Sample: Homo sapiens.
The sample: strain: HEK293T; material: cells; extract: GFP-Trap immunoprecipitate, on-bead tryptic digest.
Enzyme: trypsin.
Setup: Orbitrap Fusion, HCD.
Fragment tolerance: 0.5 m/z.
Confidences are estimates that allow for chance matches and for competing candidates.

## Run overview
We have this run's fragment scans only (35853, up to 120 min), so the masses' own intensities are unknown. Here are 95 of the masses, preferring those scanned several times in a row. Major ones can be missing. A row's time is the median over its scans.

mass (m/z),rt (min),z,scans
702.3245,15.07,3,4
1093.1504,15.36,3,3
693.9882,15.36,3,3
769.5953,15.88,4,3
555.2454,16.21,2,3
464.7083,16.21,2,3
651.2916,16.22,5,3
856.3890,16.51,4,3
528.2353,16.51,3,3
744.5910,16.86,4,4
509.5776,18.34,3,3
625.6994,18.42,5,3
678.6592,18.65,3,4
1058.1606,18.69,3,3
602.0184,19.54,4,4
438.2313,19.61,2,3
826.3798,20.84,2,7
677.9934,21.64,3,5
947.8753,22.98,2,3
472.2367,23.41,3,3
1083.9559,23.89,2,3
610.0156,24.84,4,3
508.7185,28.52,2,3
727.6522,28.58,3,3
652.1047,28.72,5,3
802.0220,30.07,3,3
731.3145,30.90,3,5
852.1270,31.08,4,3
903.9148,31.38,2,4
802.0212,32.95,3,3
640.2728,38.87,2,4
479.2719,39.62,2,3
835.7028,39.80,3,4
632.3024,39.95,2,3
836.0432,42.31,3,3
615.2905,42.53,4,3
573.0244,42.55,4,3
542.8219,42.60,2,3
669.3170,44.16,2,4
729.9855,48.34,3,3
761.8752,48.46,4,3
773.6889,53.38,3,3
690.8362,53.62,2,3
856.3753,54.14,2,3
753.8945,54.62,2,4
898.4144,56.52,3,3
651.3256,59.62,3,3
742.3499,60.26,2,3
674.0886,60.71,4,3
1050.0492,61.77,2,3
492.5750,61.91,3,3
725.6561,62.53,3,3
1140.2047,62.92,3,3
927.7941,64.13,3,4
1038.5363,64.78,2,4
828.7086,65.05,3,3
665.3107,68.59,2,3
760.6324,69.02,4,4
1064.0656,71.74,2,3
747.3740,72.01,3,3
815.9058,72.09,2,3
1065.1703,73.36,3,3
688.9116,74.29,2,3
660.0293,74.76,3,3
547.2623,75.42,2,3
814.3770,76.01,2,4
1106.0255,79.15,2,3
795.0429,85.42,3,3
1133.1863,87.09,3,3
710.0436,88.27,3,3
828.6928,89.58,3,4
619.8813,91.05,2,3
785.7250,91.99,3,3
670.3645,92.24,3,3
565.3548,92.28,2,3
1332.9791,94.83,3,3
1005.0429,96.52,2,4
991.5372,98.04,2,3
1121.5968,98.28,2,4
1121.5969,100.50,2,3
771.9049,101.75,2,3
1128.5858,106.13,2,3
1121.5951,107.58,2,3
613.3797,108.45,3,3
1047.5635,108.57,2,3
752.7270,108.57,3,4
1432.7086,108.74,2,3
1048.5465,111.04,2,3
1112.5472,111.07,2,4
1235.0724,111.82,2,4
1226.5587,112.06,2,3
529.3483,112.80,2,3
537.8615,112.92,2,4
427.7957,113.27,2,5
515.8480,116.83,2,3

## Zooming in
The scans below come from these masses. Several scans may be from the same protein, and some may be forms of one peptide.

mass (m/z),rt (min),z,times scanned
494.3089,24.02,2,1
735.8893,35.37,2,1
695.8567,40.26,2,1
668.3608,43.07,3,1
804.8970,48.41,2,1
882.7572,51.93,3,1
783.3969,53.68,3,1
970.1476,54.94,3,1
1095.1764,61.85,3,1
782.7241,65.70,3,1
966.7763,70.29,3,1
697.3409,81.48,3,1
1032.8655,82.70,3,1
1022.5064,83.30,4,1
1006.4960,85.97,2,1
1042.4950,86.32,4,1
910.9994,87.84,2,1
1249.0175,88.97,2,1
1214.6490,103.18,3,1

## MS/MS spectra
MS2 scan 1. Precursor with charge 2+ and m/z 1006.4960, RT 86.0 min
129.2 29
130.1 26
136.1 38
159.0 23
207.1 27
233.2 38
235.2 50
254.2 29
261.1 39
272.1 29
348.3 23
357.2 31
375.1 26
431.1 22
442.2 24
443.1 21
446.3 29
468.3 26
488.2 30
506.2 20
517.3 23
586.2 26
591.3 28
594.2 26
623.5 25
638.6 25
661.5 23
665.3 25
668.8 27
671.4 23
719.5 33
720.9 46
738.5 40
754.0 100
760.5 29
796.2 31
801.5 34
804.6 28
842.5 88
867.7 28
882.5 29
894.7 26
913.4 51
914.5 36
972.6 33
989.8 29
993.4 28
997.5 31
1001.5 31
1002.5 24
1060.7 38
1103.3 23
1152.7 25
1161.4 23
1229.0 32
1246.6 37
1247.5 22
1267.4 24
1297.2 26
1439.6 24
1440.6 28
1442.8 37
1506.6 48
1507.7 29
Peptide: SFIGTPYWM(+15.99)APEVAAVEK
Conf.: high, 99%
Close rivals: none in contention
From: Mitogen-activated protein kinase kinase kinase kinase 5 (MAP4K5, Q9Y4K4)
Fragment matches: 375.1 y3+ | 446.3 y4+ | 517.3 y5+ | 842.5 y8+ | 913.4 y9+ | 1060.7 y10+ | 1246.6 y11+ | 1506.6 y13+ | 754.0 y13++ | 804.6 y14++ | 235.2 b2+ | 348.3 b3+ | 506.2 b5+ | 1267.4 b11+ | 129.2 y1-H2O+ | 488.2 b5-H2O+ | 207.1 a2+ | 997.5 p-H2O++ | 136.1 imm(Y) | 159.0 imm(W) | 914.5 y9+ iso1 | 1247.5 y11+ iso1 | 1507.7 y13+ iso1

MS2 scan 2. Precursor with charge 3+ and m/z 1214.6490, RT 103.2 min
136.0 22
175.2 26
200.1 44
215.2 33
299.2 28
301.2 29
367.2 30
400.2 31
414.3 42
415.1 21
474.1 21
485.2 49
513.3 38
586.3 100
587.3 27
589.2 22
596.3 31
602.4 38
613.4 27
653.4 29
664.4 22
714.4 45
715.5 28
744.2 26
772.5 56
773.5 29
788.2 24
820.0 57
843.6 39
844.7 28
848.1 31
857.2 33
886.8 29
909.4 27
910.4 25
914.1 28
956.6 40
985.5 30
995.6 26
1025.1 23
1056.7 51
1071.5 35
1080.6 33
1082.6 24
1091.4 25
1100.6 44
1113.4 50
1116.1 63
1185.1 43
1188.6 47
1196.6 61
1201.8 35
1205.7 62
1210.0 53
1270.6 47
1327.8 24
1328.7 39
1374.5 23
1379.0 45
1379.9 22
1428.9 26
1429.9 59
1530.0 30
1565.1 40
Peptide: LTAQVASLTSELTTLNATIQQQDQELAGLKQQAK picked at isotope +1
Conf.: low, 40%
Close rivals: LTAQVASLTSELTTLNATIQ(+0.98)QQDQELAGLKQQAK, very low, 15%; LTAQVASLTSELTTLNATIQQQ(+0.98)DQELAGLKQQAK, very low, 15%; LTAQVASLTSELTTLNATIQQ(+0.98)QDQELAGLKQQAK, very low, 10%
From: Nuclear mitotic apparatus protein 1 (NUMA1, Q14980), if the peptide is right
Fragment matches, assuming the first: 602.4 y5+ | 715.5 y6+ | 772.5 y7+ | 843.6 y8+ | 956.6 y9+ | 1328.7 y12+ | 1056.7 y19++ | 1113.4 y20++ | 1270.6 y23++ | 1379.0 y25++ | 1565.1 y29++ | 215.2 b2+ | 414.3 b4+ | 513.3 b5+ | 200.1 y2-H2O+ | 653.4 b7-H2O+ | 773.5 y7+ iso1

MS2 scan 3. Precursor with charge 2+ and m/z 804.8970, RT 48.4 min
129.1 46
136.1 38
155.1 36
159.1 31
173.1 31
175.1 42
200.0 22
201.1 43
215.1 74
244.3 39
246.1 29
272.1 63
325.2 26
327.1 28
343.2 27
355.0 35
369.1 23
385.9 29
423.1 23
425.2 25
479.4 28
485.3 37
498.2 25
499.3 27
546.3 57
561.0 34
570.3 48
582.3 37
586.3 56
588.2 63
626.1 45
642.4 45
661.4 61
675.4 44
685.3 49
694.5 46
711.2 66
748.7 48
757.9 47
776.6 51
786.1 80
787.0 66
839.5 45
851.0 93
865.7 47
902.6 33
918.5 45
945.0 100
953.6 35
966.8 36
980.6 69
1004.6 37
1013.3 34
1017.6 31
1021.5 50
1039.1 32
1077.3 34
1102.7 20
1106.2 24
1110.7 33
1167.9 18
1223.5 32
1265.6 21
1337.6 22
Peptide: DGKTDAPPEGAALNGPV
Conf.: high, 99%
Close rivals: none in contention
From: Serine/threonine-protein phosphatase 6 regulatory subunit 2 (PPP6R2, O75170)
Fragment matches: 215.1 y2+ | 272.1 y3+ | 499.3 y5+ | 570.3 y6+ | 1021.5 y11+ | 173.1 b2+ | 588.2 b6+ | 685.3 b7+ | 1223.5 b13+ | 1337.6 b14+ | 369.1 y4-NH3+ | 155.1 b2-H2O+

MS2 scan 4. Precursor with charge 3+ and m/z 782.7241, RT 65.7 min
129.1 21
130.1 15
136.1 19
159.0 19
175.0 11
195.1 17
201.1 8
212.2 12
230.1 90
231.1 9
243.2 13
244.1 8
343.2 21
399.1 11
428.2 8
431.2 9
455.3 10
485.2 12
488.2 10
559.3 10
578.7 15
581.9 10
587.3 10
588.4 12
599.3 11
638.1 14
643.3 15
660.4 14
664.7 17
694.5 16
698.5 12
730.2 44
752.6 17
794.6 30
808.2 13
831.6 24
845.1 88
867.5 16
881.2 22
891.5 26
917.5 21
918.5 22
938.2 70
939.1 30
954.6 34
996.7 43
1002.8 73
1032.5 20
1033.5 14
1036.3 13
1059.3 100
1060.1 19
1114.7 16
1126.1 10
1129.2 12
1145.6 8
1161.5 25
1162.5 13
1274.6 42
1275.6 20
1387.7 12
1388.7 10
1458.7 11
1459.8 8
Peptide: TQLEWTEAILEDEQTQRQK
Conf.: high, 99%
Close rivals: none in contention
From: Ribosome-binding protein 1 (RRBP1, Q9P2E9)
Fragment matches: 431.2 y3+ | 559.3 y4+ | 660.4 y5+ | 917.5 y7+ | 1032.5 y8+ | 1161.5 y9+ | 1274.6 y10+ | 638.1 y10++ | 1387.7 y11+ | 694.5 y11++ | 1458.7 y12+ | 730.2 y12++ | 794.6 y13++ | 845.1 y14++ | 938.2 y15++ | 1002.8 y16++ | 1059.3 y17++ | 230.1 b2+ | 343.2 b3+ | 129.1 y1-H2O+ | 643.3 y5-NH3+ | 212.2 b2-H2O+ | 455.3 b4-NH3+ | 159.0 imm(W) | 1033.5 y8+ iso1 | 1162.5 y9+ iso1 | 1275.6 y10+ iso1 | 1388.7 y11+ iso1 | 1459.8 y12+ iso1

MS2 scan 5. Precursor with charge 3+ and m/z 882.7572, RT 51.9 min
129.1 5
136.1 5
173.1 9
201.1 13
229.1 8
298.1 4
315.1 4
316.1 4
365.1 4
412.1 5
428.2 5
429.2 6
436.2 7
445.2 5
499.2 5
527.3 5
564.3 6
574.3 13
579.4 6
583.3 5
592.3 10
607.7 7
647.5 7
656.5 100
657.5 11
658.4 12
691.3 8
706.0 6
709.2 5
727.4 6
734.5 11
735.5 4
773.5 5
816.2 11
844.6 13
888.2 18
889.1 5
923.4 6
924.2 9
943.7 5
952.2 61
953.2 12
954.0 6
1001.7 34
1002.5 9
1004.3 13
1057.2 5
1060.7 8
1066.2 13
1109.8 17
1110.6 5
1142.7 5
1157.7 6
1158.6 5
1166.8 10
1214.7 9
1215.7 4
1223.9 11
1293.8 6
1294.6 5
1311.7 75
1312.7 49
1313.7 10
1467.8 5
Peptide: AENNSEVGASGYGVPGPTWDRGANLK
Conf.: high, 99%
Close rivals: none in contention
From: ATP-dependent RNA helicase A (DHX9, Q08211)
Fragment matches: 445.2 y4+ | 658.4 y6+ | 773.5 y7+ | 1060.7 y9+ | 1157.7 y10+ | 579.4 y10++ | 1214.7 y11+ | 607.7 y11++ | 1311.7 y12+ | 656.5 y12++ | 706.0 y13++ | 1467.8 y14+ | 734.5 y14++ | 888.2 y17++ | 592.3 y17+++ | 923.4 y18++ | 952.2 y19++ | 1001.7 y20++ | 1066.2 y21++ | 1109.8 y22++ | 1166.8 y23++ | 1223.9 y24++ | 201.1 b2+ | 315.1 b3+ | 429.2 b4+ | 129.1 y1-H2O+ | 428.2 y4-NH3+ | 1293.8 y12-H2O+ | 1057.2 y21-H2O++ | 298.1 b3-NH3+ | 412.1 b4-NH3+ | 499.2 b5-NH3+ | 727.4 b7-NH3+ | 173.1 a2+ | 816.2 y15++ or y24+++ | 844.6 y16++ or b18++ | 136.1 imm(Y) | 1158.6 y10+ iso1 | 1215.7 y11+ iso1 | 1312.7 y12+ iso1

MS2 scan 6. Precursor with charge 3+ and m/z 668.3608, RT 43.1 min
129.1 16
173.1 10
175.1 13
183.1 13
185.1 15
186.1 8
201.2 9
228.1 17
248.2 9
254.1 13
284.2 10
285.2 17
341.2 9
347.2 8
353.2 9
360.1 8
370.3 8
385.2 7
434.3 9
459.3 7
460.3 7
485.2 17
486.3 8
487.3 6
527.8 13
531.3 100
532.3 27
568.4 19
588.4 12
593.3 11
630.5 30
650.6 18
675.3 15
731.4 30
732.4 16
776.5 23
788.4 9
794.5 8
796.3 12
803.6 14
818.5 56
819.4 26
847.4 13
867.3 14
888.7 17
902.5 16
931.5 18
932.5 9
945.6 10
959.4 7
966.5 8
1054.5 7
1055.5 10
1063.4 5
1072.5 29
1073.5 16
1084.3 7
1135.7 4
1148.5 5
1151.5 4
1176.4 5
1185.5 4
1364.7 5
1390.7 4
Peptide: LNGISKGADSELSTVPSVTK
Conf.: high, 99%
Close rivals: none in contention
From: 28S rRNA (cytosine(4447)-C(5))-methyltransferase (NOP2, P46087)
Fragment matches: 248.2 y2+ | 347.2 y3+ | 434.3 y4+ | 531.3 y5+ | 630.5 y6+ | 731.4 y7+ | 818.5 y8+ | 931.5 y9+ | 1390.7 y14+ | 803.6 y16++ | 888.7 y18++ | 945.6 y19++ | 228.1 b2+ | 285.2 b3+ | 485.2 b5+ | 1072.5 b11+ | 1185.5 b12+ | 593.3 b12++ | 129.1 y1-H2O+ | 794.5 y16-H2O++ | 1054.5 b11-H2O+ | 1055.5 b11-NH3+ | 527.8 b11-H2O++ | 776.5 b16-H2O++ | 370.3 a4+ | 532.3 y5+ iso1 | 732.4 y7+ iso1 | 819.4 y8+ iso1 | 932.5 y9+ iso1 | 1073.5 b11+ iso1

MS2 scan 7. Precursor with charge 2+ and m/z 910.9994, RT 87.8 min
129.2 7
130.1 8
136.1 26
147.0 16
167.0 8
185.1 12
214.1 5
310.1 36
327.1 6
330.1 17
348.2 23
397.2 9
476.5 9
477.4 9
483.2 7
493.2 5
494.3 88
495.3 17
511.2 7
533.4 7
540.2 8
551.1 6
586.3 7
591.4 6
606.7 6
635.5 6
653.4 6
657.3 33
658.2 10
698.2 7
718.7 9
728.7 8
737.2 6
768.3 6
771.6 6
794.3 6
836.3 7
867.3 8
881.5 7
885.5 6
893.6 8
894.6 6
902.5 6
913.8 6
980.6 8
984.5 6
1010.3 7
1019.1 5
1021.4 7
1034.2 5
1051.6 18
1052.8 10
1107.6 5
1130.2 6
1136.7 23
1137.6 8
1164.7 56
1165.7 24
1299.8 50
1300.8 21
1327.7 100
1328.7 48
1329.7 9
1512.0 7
Peptide: VNLLAVRDVALYPSYQ
Conf.: high, 99%
Close rivals: none in contention
From: Protein FAM83D (FAM83D, Q9H4H8)
Fragment matches: 147.0 y1+ | 310.1 y2+ | 397.2 y3+ | 494.3 y4+ | 657.3 y5+ | 214.1 b2+ | 327.1 b3+ | 511.2 b5+ | 881.5 b8+ | 980.6 b9+ | 1051.6 b10+ | 1164.7 b11+ | 1327.7 b12+ | 1512.0 b14+ | 130.1 y1-NH3+ | 493.2 b5-H2O+ | 1136.7 a11+ | 1299.8 a12+ | 136.1 imm(Y) | 495.3 y4+ iso1 | 658.2 y5+ iso1 | 1052.8 b10+ iso1 | 1165.7 b11+ iso1 | 1328.7 b12+ iso1

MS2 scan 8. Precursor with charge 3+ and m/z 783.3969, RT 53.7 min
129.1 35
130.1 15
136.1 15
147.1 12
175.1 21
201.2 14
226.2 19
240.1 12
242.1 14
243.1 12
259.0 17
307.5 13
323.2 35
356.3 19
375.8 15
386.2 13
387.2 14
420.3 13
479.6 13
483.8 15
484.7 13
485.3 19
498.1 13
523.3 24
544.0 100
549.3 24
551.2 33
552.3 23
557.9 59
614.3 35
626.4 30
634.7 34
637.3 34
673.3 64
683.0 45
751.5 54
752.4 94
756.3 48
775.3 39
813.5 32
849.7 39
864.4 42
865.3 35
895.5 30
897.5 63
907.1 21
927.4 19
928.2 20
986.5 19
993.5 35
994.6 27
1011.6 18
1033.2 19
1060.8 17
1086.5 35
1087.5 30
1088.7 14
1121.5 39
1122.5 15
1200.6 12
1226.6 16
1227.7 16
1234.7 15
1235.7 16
Peptide: QRTHFTSQQLQELEATFQR
Conf.: high, 99%
Close rivals: none in contention
From: Pituitary homeobox 1 (PITX1, P78337) (or a close relative)
Fragment matches: 175.1 y1+ | 551.2 y4+ | 751.5 y6+ | 864.4 y7+ | 993.5 y8+ | 1121.5 y9+ | 1234.7 y10+ | 386.2 b3+ | 523.3 b4+ | 986.5 b8+ | 557.9 b9++ | 614.3 b10++ | 994.6 y8+ iso1 | 1122.5 y9+ iso1

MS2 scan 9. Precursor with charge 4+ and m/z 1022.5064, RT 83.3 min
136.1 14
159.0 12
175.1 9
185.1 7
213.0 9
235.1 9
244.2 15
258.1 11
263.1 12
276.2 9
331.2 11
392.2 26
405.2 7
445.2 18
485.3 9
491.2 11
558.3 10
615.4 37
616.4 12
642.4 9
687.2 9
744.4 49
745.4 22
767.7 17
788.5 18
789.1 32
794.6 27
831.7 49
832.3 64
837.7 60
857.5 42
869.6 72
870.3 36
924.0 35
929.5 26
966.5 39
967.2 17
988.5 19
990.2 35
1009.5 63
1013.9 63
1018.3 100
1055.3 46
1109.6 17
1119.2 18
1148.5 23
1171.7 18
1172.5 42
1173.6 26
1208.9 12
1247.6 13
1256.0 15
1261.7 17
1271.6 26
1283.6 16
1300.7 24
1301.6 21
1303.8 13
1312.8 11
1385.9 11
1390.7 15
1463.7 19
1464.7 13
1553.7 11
Peptide: QM(+15.99)EGIYADIPVRRPESSAHVQELYQEWLEGINSPK picked at isotope +1
Conf.: fairly high, 95%
Close rivals: none in contention
From: Nuclear prelamin A recognition factor (NARF, Q9UHQ1)
Fragment matches: 244.2 y2+ | 331.2 y3+ | 445.2 y4+ | 558.3 y5+ | 615.4 y6+ | 744.4 y7+ | 857.5 y8+ | 1172.5 y10+ | 1300.7 y11+ | 1463.7 y12+ | 789.1 y13++ | 967.2 y16++ | 1271.6 y22++ | 1055.3 y27+++ | 276.2 b2+ | 405.2 b3+ | 794.6 b21+++ | 1256.0 b22++ | 837.7 b22+++ | 1283.6 y11-NH3+ | 258.1 b2-H2O+ | 136.1 imm(Y) | 159.0 imm(W) | 616.4 y6+ iso1 | 745.4 y7+ iso1 | 1173.6 y10+ iso1 | 1301.6 y11+ iso1 | 1464.7 y12+ iso1

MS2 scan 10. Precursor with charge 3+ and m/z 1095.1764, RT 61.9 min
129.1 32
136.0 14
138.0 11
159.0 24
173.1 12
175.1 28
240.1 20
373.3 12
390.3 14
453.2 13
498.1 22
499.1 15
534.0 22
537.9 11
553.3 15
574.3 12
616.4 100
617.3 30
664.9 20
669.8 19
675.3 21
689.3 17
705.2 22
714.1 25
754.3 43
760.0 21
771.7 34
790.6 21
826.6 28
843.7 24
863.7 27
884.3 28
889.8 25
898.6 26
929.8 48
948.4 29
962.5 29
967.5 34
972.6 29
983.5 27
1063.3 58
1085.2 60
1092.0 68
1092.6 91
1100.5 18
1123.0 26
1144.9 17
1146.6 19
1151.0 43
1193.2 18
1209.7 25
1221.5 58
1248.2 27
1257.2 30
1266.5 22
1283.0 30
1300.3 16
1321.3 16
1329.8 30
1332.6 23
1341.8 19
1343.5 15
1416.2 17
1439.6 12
Peptide: (-17.03)-QQEEKQQTTLTEWYSAQENSFKPESQR
Conf.: high, 99%
Close rivals: none in contention
From: 3'-5' RNA helicase YTHDC2 (YTHDC2, Q9H6S0)
Fragment matches: 175.1 y1+ | 390.3 y3+ | 616.4 y5+ | 1092.6 y9+ | 1221.5 y10+ | 675.3 y11++ | 1100.5 y18++ | 1151.0 y19++ | 1329.8 y22++ | 929.8 y23+++ | 972.6 y24+++ | 240.1 b2+ | 498.1 b4+ | 983.5 b8+ | 1332.6 y11-NH3+ | 754.3 b6+ or y13++ | 136.0 imm(Y) | 159.0 imm(W) | 617.3 y5+ iso1

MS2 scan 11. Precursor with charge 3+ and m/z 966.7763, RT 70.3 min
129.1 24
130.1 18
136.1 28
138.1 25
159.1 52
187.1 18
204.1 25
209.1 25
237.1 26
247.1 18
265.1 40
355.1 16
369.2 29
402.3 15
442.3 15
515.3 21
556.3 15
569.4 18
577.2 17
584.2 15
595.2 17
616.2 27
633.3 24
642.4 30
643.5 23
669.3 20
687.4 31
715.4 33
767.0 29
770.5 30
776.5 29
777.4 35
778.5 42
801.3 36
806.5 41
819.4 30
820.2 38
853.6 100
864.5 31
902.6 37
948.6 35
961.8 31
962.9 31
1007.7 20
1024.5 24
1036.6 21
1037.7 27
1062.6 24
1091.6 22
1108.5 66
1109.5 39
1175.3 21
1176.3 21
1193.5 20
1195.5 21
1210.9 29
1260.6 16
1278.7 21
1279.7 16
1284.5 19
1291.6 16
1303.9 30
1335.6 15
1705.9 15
Peptide: EYWDYEAHVPSWGNQDDYQLVRK
Conf.: high, 99%
Close rivals: none in contention
From: Casein kinase II subunit alpha' (CSNK2A2, P19784)
Fragment matches: 402.3 y3+ | 515.3 y4+ | 806.5 y6+ | 1036.6 y8+ | 1278.7 y10+ | 1335.6 y11+ | 1705.9 y14+ | 853.6 y14++ | 569.4 y14+++ | 1210.9 y20++ | 1303.9 y21++ | 1193.5 b9+ | 129.1 y1-H2O+ | 1260.6 y10-H2O+ | 1062.6 y18-H2O++ | 1175.3 b9-H2O+ | 265.1 a2+ | 136.1 imm(Y) | 159.1 imm(W) | 1279.7 y10+ iso1

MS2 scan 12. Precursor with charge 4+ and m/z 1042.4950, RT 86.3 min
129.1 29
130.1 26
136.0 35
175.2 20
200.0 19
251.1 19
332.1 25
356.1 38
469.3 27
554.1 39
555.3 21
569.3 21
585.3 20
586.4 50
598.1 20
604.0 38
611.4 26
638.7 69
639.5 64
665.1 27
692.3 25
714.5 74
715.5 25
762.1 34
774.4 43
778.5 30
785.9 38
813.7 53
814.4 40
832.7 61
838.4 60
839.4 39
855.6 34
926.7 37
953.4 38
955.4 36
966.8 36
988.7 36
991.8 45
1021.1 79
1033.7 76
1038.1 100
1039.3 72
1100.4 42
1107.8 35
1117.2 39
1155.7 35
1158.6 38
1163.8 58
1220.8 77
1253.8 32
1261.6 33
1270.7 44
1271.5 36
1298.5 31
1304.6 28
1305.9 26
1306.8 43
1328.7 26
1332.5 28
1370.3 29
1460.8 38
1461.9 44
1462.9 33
Peptide: DYYSRKEEQEVQATLESEEVDLNAGLHGNWTLENAK picked at isotope +1
Conf.: low, 50%
Close rivals: DYYSRKEEQEVQ(+0.98)ATLESEEVDLNAGLHGNWTLENAK, very low, 20%; DYYSRKEEQ(+0.98)EVQATLESEEVDLNAGLHGNWTLENAK, very low, 10%
From: ATP-dependent RNA helicase A (DHX9, Q08211), if the peptide is right
Fragment matches, assuming the first: 332.1 y3+ | 585.3 y10++ | 1163.8 y21++ | 1270.7 y23++ | 1305.9 y24++ | 1328.7 b10+ | 665.1 b10++ | 714.5 b11++ | 778.5 b12++ | 129.1 y1-H2O+ | 200.0 y2-H2O+ | 251.1 a2+ | 1038.1 p-H2O++++ | 136.0 imm(Y)

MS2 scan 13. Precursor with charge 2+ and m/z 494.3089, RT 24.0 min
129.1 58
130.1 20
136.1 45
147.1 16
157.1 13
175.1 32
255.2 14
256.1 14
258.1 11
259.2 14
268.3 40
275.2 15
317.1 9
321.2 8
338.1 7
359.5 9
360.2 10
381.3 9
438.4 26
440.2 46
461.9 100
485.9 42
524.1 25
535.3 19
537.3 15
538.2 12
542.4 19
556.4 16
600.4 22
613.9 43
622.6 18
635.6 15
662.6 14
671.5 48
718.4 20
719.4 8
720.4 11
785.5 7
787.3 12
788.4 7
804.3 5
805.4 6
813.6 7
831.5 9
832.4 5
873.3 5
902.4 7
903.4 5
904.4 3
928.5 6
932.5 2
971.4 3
Peptide: RIPAVIYR
Conf.: high, 99%
Close rivals: none in contention
From: Phosphatidylinositol-3,5-bisphosphate 3-phosphatase MTMR3 (MTMR3, Q13615)
Fragment matches: 175.1 y1+ | 338.1 y2+ | 718.4 y6+ | 831.5 y7+ | 438.4 b4+ | 537.3 b5+ | 813.6 b7+ | 157.1 y1-H2O+ | 321.2 y2-NH3+ | 129.1 a1+ | 785.5 a7+ | 136.1 imm(Y) | 719.4 y6+ iso1 | 832.4 y7+ iso1

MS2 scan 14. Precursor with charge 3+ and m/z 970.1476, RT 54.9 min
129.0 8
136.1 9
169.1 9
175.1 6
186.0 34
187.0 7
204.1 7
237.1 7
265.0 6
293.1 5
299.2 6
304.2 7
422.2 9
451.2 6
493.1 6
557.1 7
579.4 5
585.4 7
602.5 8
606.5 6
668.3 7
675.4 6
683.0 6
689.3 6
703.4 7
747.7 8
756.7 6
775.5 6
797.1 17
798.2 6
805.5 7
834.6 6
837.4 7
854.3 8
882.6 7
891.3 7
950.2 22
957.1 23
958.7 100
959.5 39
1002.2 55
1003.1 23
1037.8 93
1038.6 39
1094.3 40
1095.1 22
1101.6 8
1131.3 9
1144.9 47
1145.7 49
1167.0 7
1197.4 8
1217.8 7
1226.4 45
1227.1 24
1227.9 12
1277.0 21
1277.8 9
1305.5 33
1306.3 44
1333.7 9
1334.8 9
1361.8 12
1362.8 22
Peptide: GQLGTYTIASPPERSPSGSAFGSQENLR picked at isotope +1
Conf.: fairly high, 90%
Close rivals: none in contention
From: Dedicator of cytokinesis protein 7 (DOCK7, Q96N67)
Fragment matches: 175.1 y1+ | 675.4 y13++ | 797.1 y15++ | 958.7 y18++ | 1002.2 y19++ | 1037.8 y20++ | 1094.3 y21++ | 1144.9 y22++ | 1226.4 y23++ | 1277.0 y24++ | 1305.5 y25++ | 1361.8 y26++ | 186.0 b2+ | 299.2 b3+ | 834.6 b8+ | 169.1 b2-NH3+ | 703.4 b7-H2O+ | 136.1 imm(Y)

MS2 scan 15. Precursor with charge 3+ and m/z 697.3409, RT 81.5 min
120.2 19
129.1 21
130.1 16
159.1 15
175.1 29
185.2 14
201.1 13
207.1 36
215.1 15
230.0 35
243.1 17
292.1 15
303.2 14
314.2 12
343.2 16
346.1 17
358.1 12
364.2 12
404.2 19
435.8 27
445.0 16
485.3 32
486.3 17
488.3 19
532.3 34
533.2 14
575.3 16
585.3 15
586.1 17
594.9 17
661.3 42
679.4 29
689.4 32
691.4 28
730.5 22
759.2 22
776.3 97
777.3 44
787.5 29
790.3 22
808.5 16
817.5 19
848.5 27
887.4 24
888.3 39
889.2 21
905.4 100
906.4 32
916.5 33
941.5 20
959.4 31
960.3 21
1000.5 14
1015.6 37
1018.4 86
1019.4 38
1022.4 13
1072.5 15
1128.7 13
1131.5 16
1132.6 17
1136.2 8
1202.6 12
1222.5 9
Compared with scan 4, the neutral mass is about 256.15 Da lighter. Recurring here: that scan's b2+ and b3+. Moved by the same mass: that scan's y3+ to 175.1 (y1+ here), y4+ to 303.2 (y2+ here), y5+ to 404.2 (y3+ here), y7+ to 661.3 (y5+ here), y8+ to 776.3 (y6+ here).
Peptide: TQLEWTEAILEDEQTQR
Conf.: high, 99%
Close rivals: none in contention
From: Ribosome-binding protein 1 (RRBP1, Q9P2E9)
Fragment matches: 175.1 y1+ | 303.2 y2+ | 404.2 y3+ | 532.3 y4+ | 661.3 y5+ | 776.3 y6+ | 905.4 y7+ | 1018.4 y8+ | 1131.5 y9+ | 1202.6 y10+ | 230.0 b2+ | 343.2 b3+ | 888.3 b7+ | 959.4 b8+ | 1072.5 b9+ | 759.2 b6+ or y6-NH3+ | 691.4 p-H2O+++ | 159.1 imm(W) | 533.2 y4+ iso1 | 777.3 y6+ iso1 | 889.2 b7+ iso1 | 906.4 y7+ iso1 | 960.3 b8+ iso1 | 1019.4 y8+ iso1

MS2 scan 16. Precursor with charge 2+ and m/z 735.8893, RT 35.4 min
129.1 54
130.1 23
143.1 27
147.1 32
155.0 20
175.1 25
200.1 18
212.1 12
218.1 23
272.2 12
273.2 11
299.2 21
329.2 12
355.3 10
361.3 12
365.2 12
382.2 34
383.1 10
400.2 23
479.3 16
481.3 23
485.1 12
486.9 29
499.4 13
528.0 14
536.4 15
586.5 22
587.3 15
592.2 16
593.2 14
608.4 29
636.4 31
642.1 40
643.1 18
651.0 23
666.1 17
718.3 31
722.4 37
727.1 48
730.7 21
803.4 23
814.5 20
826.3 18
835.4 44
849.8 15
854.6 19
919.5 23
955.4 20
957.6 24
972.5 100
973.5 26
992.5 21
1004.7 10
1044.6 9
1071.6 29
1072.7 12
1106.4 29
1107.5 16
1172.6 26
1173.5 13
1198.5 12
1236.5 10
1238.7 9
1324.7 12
Peptide: GLQTVHINENFAK
Conf.: high, 99%
Close rivals: none in contention
From: SNW domain-containing protein 1 (SNW1, Q13573)
Fragment matches: 147.1 y1+ | 218.1 y2+ | 365.2 y3+ | 479.3 y4+ | 608.4 y5+ | 722.4 y6+ | 835.4 y7+ | 972.5 y8+ | 486.9 y8++ | 1071.6 y9+ | 536.4 y9++ | 1172.6 y10+ | 651.0 y11++ | 299.2 b3+ | 400.2 b4+ | 499.4 b5+ | 636.4 b6+ | 992.5 b9+ | 1106.4 b10+ | 1324.7 b12+ | 129.1 y1-H2O+ | 200.1 y2-H2O+ | 382.2 b4-H2O+ | 481.3 b5-H2O+ | 1236.5 b11-NH3+ | 143.1 a2+ | 727.1 p-H2O++ | 973.5 y8+ iso1 | 1072.7 y9+ iso1 | 1107.5 b10+ iso1 | 1173.5 y10+ iso1

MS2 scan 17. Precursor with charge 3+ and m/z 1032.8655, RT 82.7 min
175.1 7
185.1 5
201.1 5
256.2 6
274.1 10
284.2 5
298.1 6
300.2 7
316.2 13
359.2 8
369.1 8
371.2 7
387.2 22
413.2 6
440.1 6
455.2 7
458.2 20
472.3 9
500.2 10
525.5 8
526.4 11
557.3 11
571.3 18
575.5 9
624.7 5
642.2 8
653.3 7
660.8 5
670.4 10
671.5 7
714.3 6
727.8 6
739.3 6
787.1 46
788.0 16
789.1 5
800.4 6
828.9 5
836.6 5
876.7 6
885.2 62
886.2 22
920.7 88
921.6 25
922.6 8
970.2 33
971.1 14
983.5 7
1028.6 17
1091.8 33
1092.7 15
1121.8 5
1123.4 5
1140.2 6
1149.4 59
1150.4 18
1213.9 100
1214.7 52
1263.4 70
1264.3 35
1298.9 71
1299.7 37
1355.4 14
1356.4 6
Peptide: LSDALAVEDDQVAPVPLNVVETSSSVRER picked at isotope +1
Conf.: medium, 80%
Close rivals: none in contention
From: Kinectin (KTN1, Q86UP2), if the peptide is right
Fragment matches: 175.1 y1+ | 575.5 y10++ | 787.1 y14++ | 885.2 y16++ | 920.7 y17++ | 970.2 y18++ | 1091.8 y20++ | 1149.4 y21++ | 1213.9 y22++ | 1263.4 y23++ | 1298.9 y24++ | 1355.4 y25++ | 201.1 b2+ | 316.2 b3+ | 387.2 b4+ | 500.2 b5+ | 571.3 b6+ | 670.4 b7+ | 1140.2 y21-H2O++ | 298.1 b3-H2O+ | 369.1 b4-H2O+ | 359.2 a4+ | 472.3 a5+

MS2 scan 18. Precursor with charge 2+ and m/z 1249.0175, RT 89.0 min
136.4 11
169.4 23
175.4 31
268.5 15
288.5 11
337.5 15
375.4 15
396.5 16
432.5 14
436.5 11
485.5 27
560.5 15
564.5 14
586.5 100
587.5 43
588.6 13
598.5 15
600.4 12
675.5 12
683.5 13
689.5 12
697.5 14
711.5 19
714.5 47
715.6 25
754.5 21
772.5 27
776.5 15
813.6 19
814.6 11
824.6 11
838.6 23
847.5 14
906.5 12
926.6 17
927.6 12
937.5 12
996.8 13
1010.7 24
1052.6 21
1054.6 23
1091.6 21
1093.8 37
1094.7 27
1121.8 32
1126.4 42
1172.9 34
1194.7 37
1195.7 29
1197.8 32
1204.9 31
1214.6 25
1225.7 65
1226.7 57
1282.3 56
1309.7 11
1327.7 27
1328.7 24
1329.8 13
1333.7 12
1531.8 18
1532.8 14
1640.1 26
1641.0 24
Peptide: GM(+15.99)DSGFAGGEDEIYN(+0.98)VYDQAWR
Conf.: very low, 25%
Close rivals: none in contention
From: SNW domain-containing protein 1 (SNW1, Q13573), if the peptide is right
Fragment matches: 175.4 y1+ | 432.5 y3+ | 560.5 y4+ | 675.5 y5+ | 838.6 y6+ | 937.5 y7+ | 1052.6 y8+ | 1282.3 b13+ | 711.5 a8+

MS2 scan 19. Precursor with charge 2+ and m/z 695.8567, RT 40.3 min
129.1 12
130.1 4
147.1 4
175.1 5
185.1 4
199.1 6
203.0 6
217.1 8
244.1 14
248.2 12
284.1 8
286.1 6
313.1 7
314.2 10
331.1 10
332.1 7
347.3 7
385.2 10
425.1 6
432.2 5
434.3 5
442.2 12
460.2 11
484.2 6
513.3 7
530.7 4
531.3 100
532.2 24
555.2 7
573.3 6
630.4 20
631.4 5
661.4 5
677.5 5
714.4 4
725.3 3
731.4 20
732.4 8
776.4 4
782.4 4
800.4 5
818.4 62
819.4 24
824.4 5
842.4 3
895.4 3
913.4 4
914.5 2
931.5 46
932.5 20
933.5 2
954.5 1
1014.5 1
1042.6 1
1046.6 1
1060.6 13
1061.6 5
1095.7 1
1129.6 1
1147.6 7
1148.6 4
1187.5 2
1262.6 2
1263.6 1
Relative to scan 6, this peptide measures about 612.36 Da lighter. Recurring here: scan 6's y2+, y3+, y4+, y5+, y6+, y7+, y8+ and y9+. Shifted by that mass: scan 6's b11+ to 460.2 (b5+ here), b12+ to 573.3 (b6+ here).
Peptide: GADSELSTVPSVTK
Conf.: high, 99%
Close rivals: none in contention
From: 28S rRNA (cytosine(4447)-C(5))-methyltransferase (NOP2, P46087)
Fragment matches: 147.1 y1+ | 248.2 y2+ | 347.3 y3+ | 434.3 y4+ | 531.3 y5+ | 630.4 y6+ | 731.4 y7+ | 818.4 y8+ | 931.5 y9+ | 1060.6 y10+ | 1147.6 y11+ | 1262.6 y12+ | 129.1 b2+ | 244.1 b3+ | 331.1 b4+ | 460.2 b5+ | 573.3 b6+ | 513.3 y5-H2O+ | 714.4 y7-NH3+ | 800.4 y8-H2O+ | 913.4 y9-H2O+ | 1042.6 y10-H2O+ | 1129.6 y11-H2O+ | 313.1 b4-H2O+ | 442.2 b5-H2O+ | 555.2 b6-H2O+ | 842.4 b9-H2O+ | 432.2 a5+ | 532.2 y5+ iso1 | 631.4 y6+ iso1 | 732.4 y7+ iso1 | 819.4 y8+ iso1 | 932.5 y9+ iso1 | 1061.6 y10+ iso1 | 1148.6 y11+ iso1 | 1263.6 y12+ iso1

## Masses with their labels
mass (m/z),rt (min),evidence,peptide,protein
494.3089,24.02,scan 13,RIPAVIYR,MTMR3
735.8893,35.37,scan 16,GLQTVHINENFAK,SNW1
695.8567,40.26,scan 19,GADSELSTVPSVTK,NOP2
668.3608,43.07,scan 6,LNGISKGADSELSTVPSVTK,NOP2
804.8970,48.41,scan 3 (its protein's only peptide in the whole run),DGKTDAPPEGAALNGPV,PPP6R2 (rests on one peptide)
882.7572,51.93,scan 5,AENNSEVGASGYGVPGPTWDRGANLK,DHX9
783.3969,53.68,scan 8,QRTHFTSQQLQELEATFQR,PITX1 (or a close relative)
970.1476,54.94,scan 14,GQLGTYTIASPPERSPSGSAFGSQENLR picked at isotope +1,DOCK7
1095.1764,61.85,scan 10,(-17.03)-QQEEKQQTTLTEWYSAQENSFKPESQR,YTHDC2
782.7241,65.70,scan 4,TQLEWTEAILEDEQTQRQK,RRBP1
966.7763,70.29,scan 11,EYWDYEAHVPSWGNQDDYQLVRK,CSNK2A2
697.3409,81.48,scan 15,TQLEWTEAILEDEQTQR,RRBP1
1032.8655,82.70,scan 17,LSDALAVEDDQVAPVPLNVVETSSSVRER picked at isotope +1 (uncertain),"KTN1, if the peptide is right"
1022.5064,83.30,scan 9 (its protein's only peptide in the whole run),QM(+15.99)EGIYADIPVRRPESSAHVQELYQEWLEGINSPK picked at isotope +1,NARF (rests on one peptide)
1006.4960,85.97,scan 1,SFIGTPYWM(+15.99)APEVAAVEK,MAP4K5
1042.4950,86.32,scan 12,DYYSRKEEQEVQATLESEEVDLNAGLHGNWTLENAK picked at isotope +1 (uncertain),"DHX9, if the peptide is right"
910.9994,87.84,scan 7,VNLLAVRDVALYPSYQ,FAM83D
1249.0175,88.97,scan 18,GM(+15.99)DSGFAGGEDEIYN(+0.98)VYDQAWR (only a guess),"SNW1, if the peptide is right"
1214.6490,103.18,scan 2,LTAQVASLTSELTTLNATIQQQDQELAGLKQQAK picked at isotope +1 (only a guess),"NUMA1, if the peptide is right"

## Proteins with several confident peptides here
- Scans 4 and 15: 2 peptides of Ribosome-binding protein 1 (RRBP1, Q9P2E9). These scans cover residues 1292-1310 of its 1410 residues.
- Scans 6 and 19: 2 peptides of 28S rRNA (cytosine(4447)-C(5))-methyltransferase (NOP2, P46087). These scans cover residues 650-669 of its 812 residues.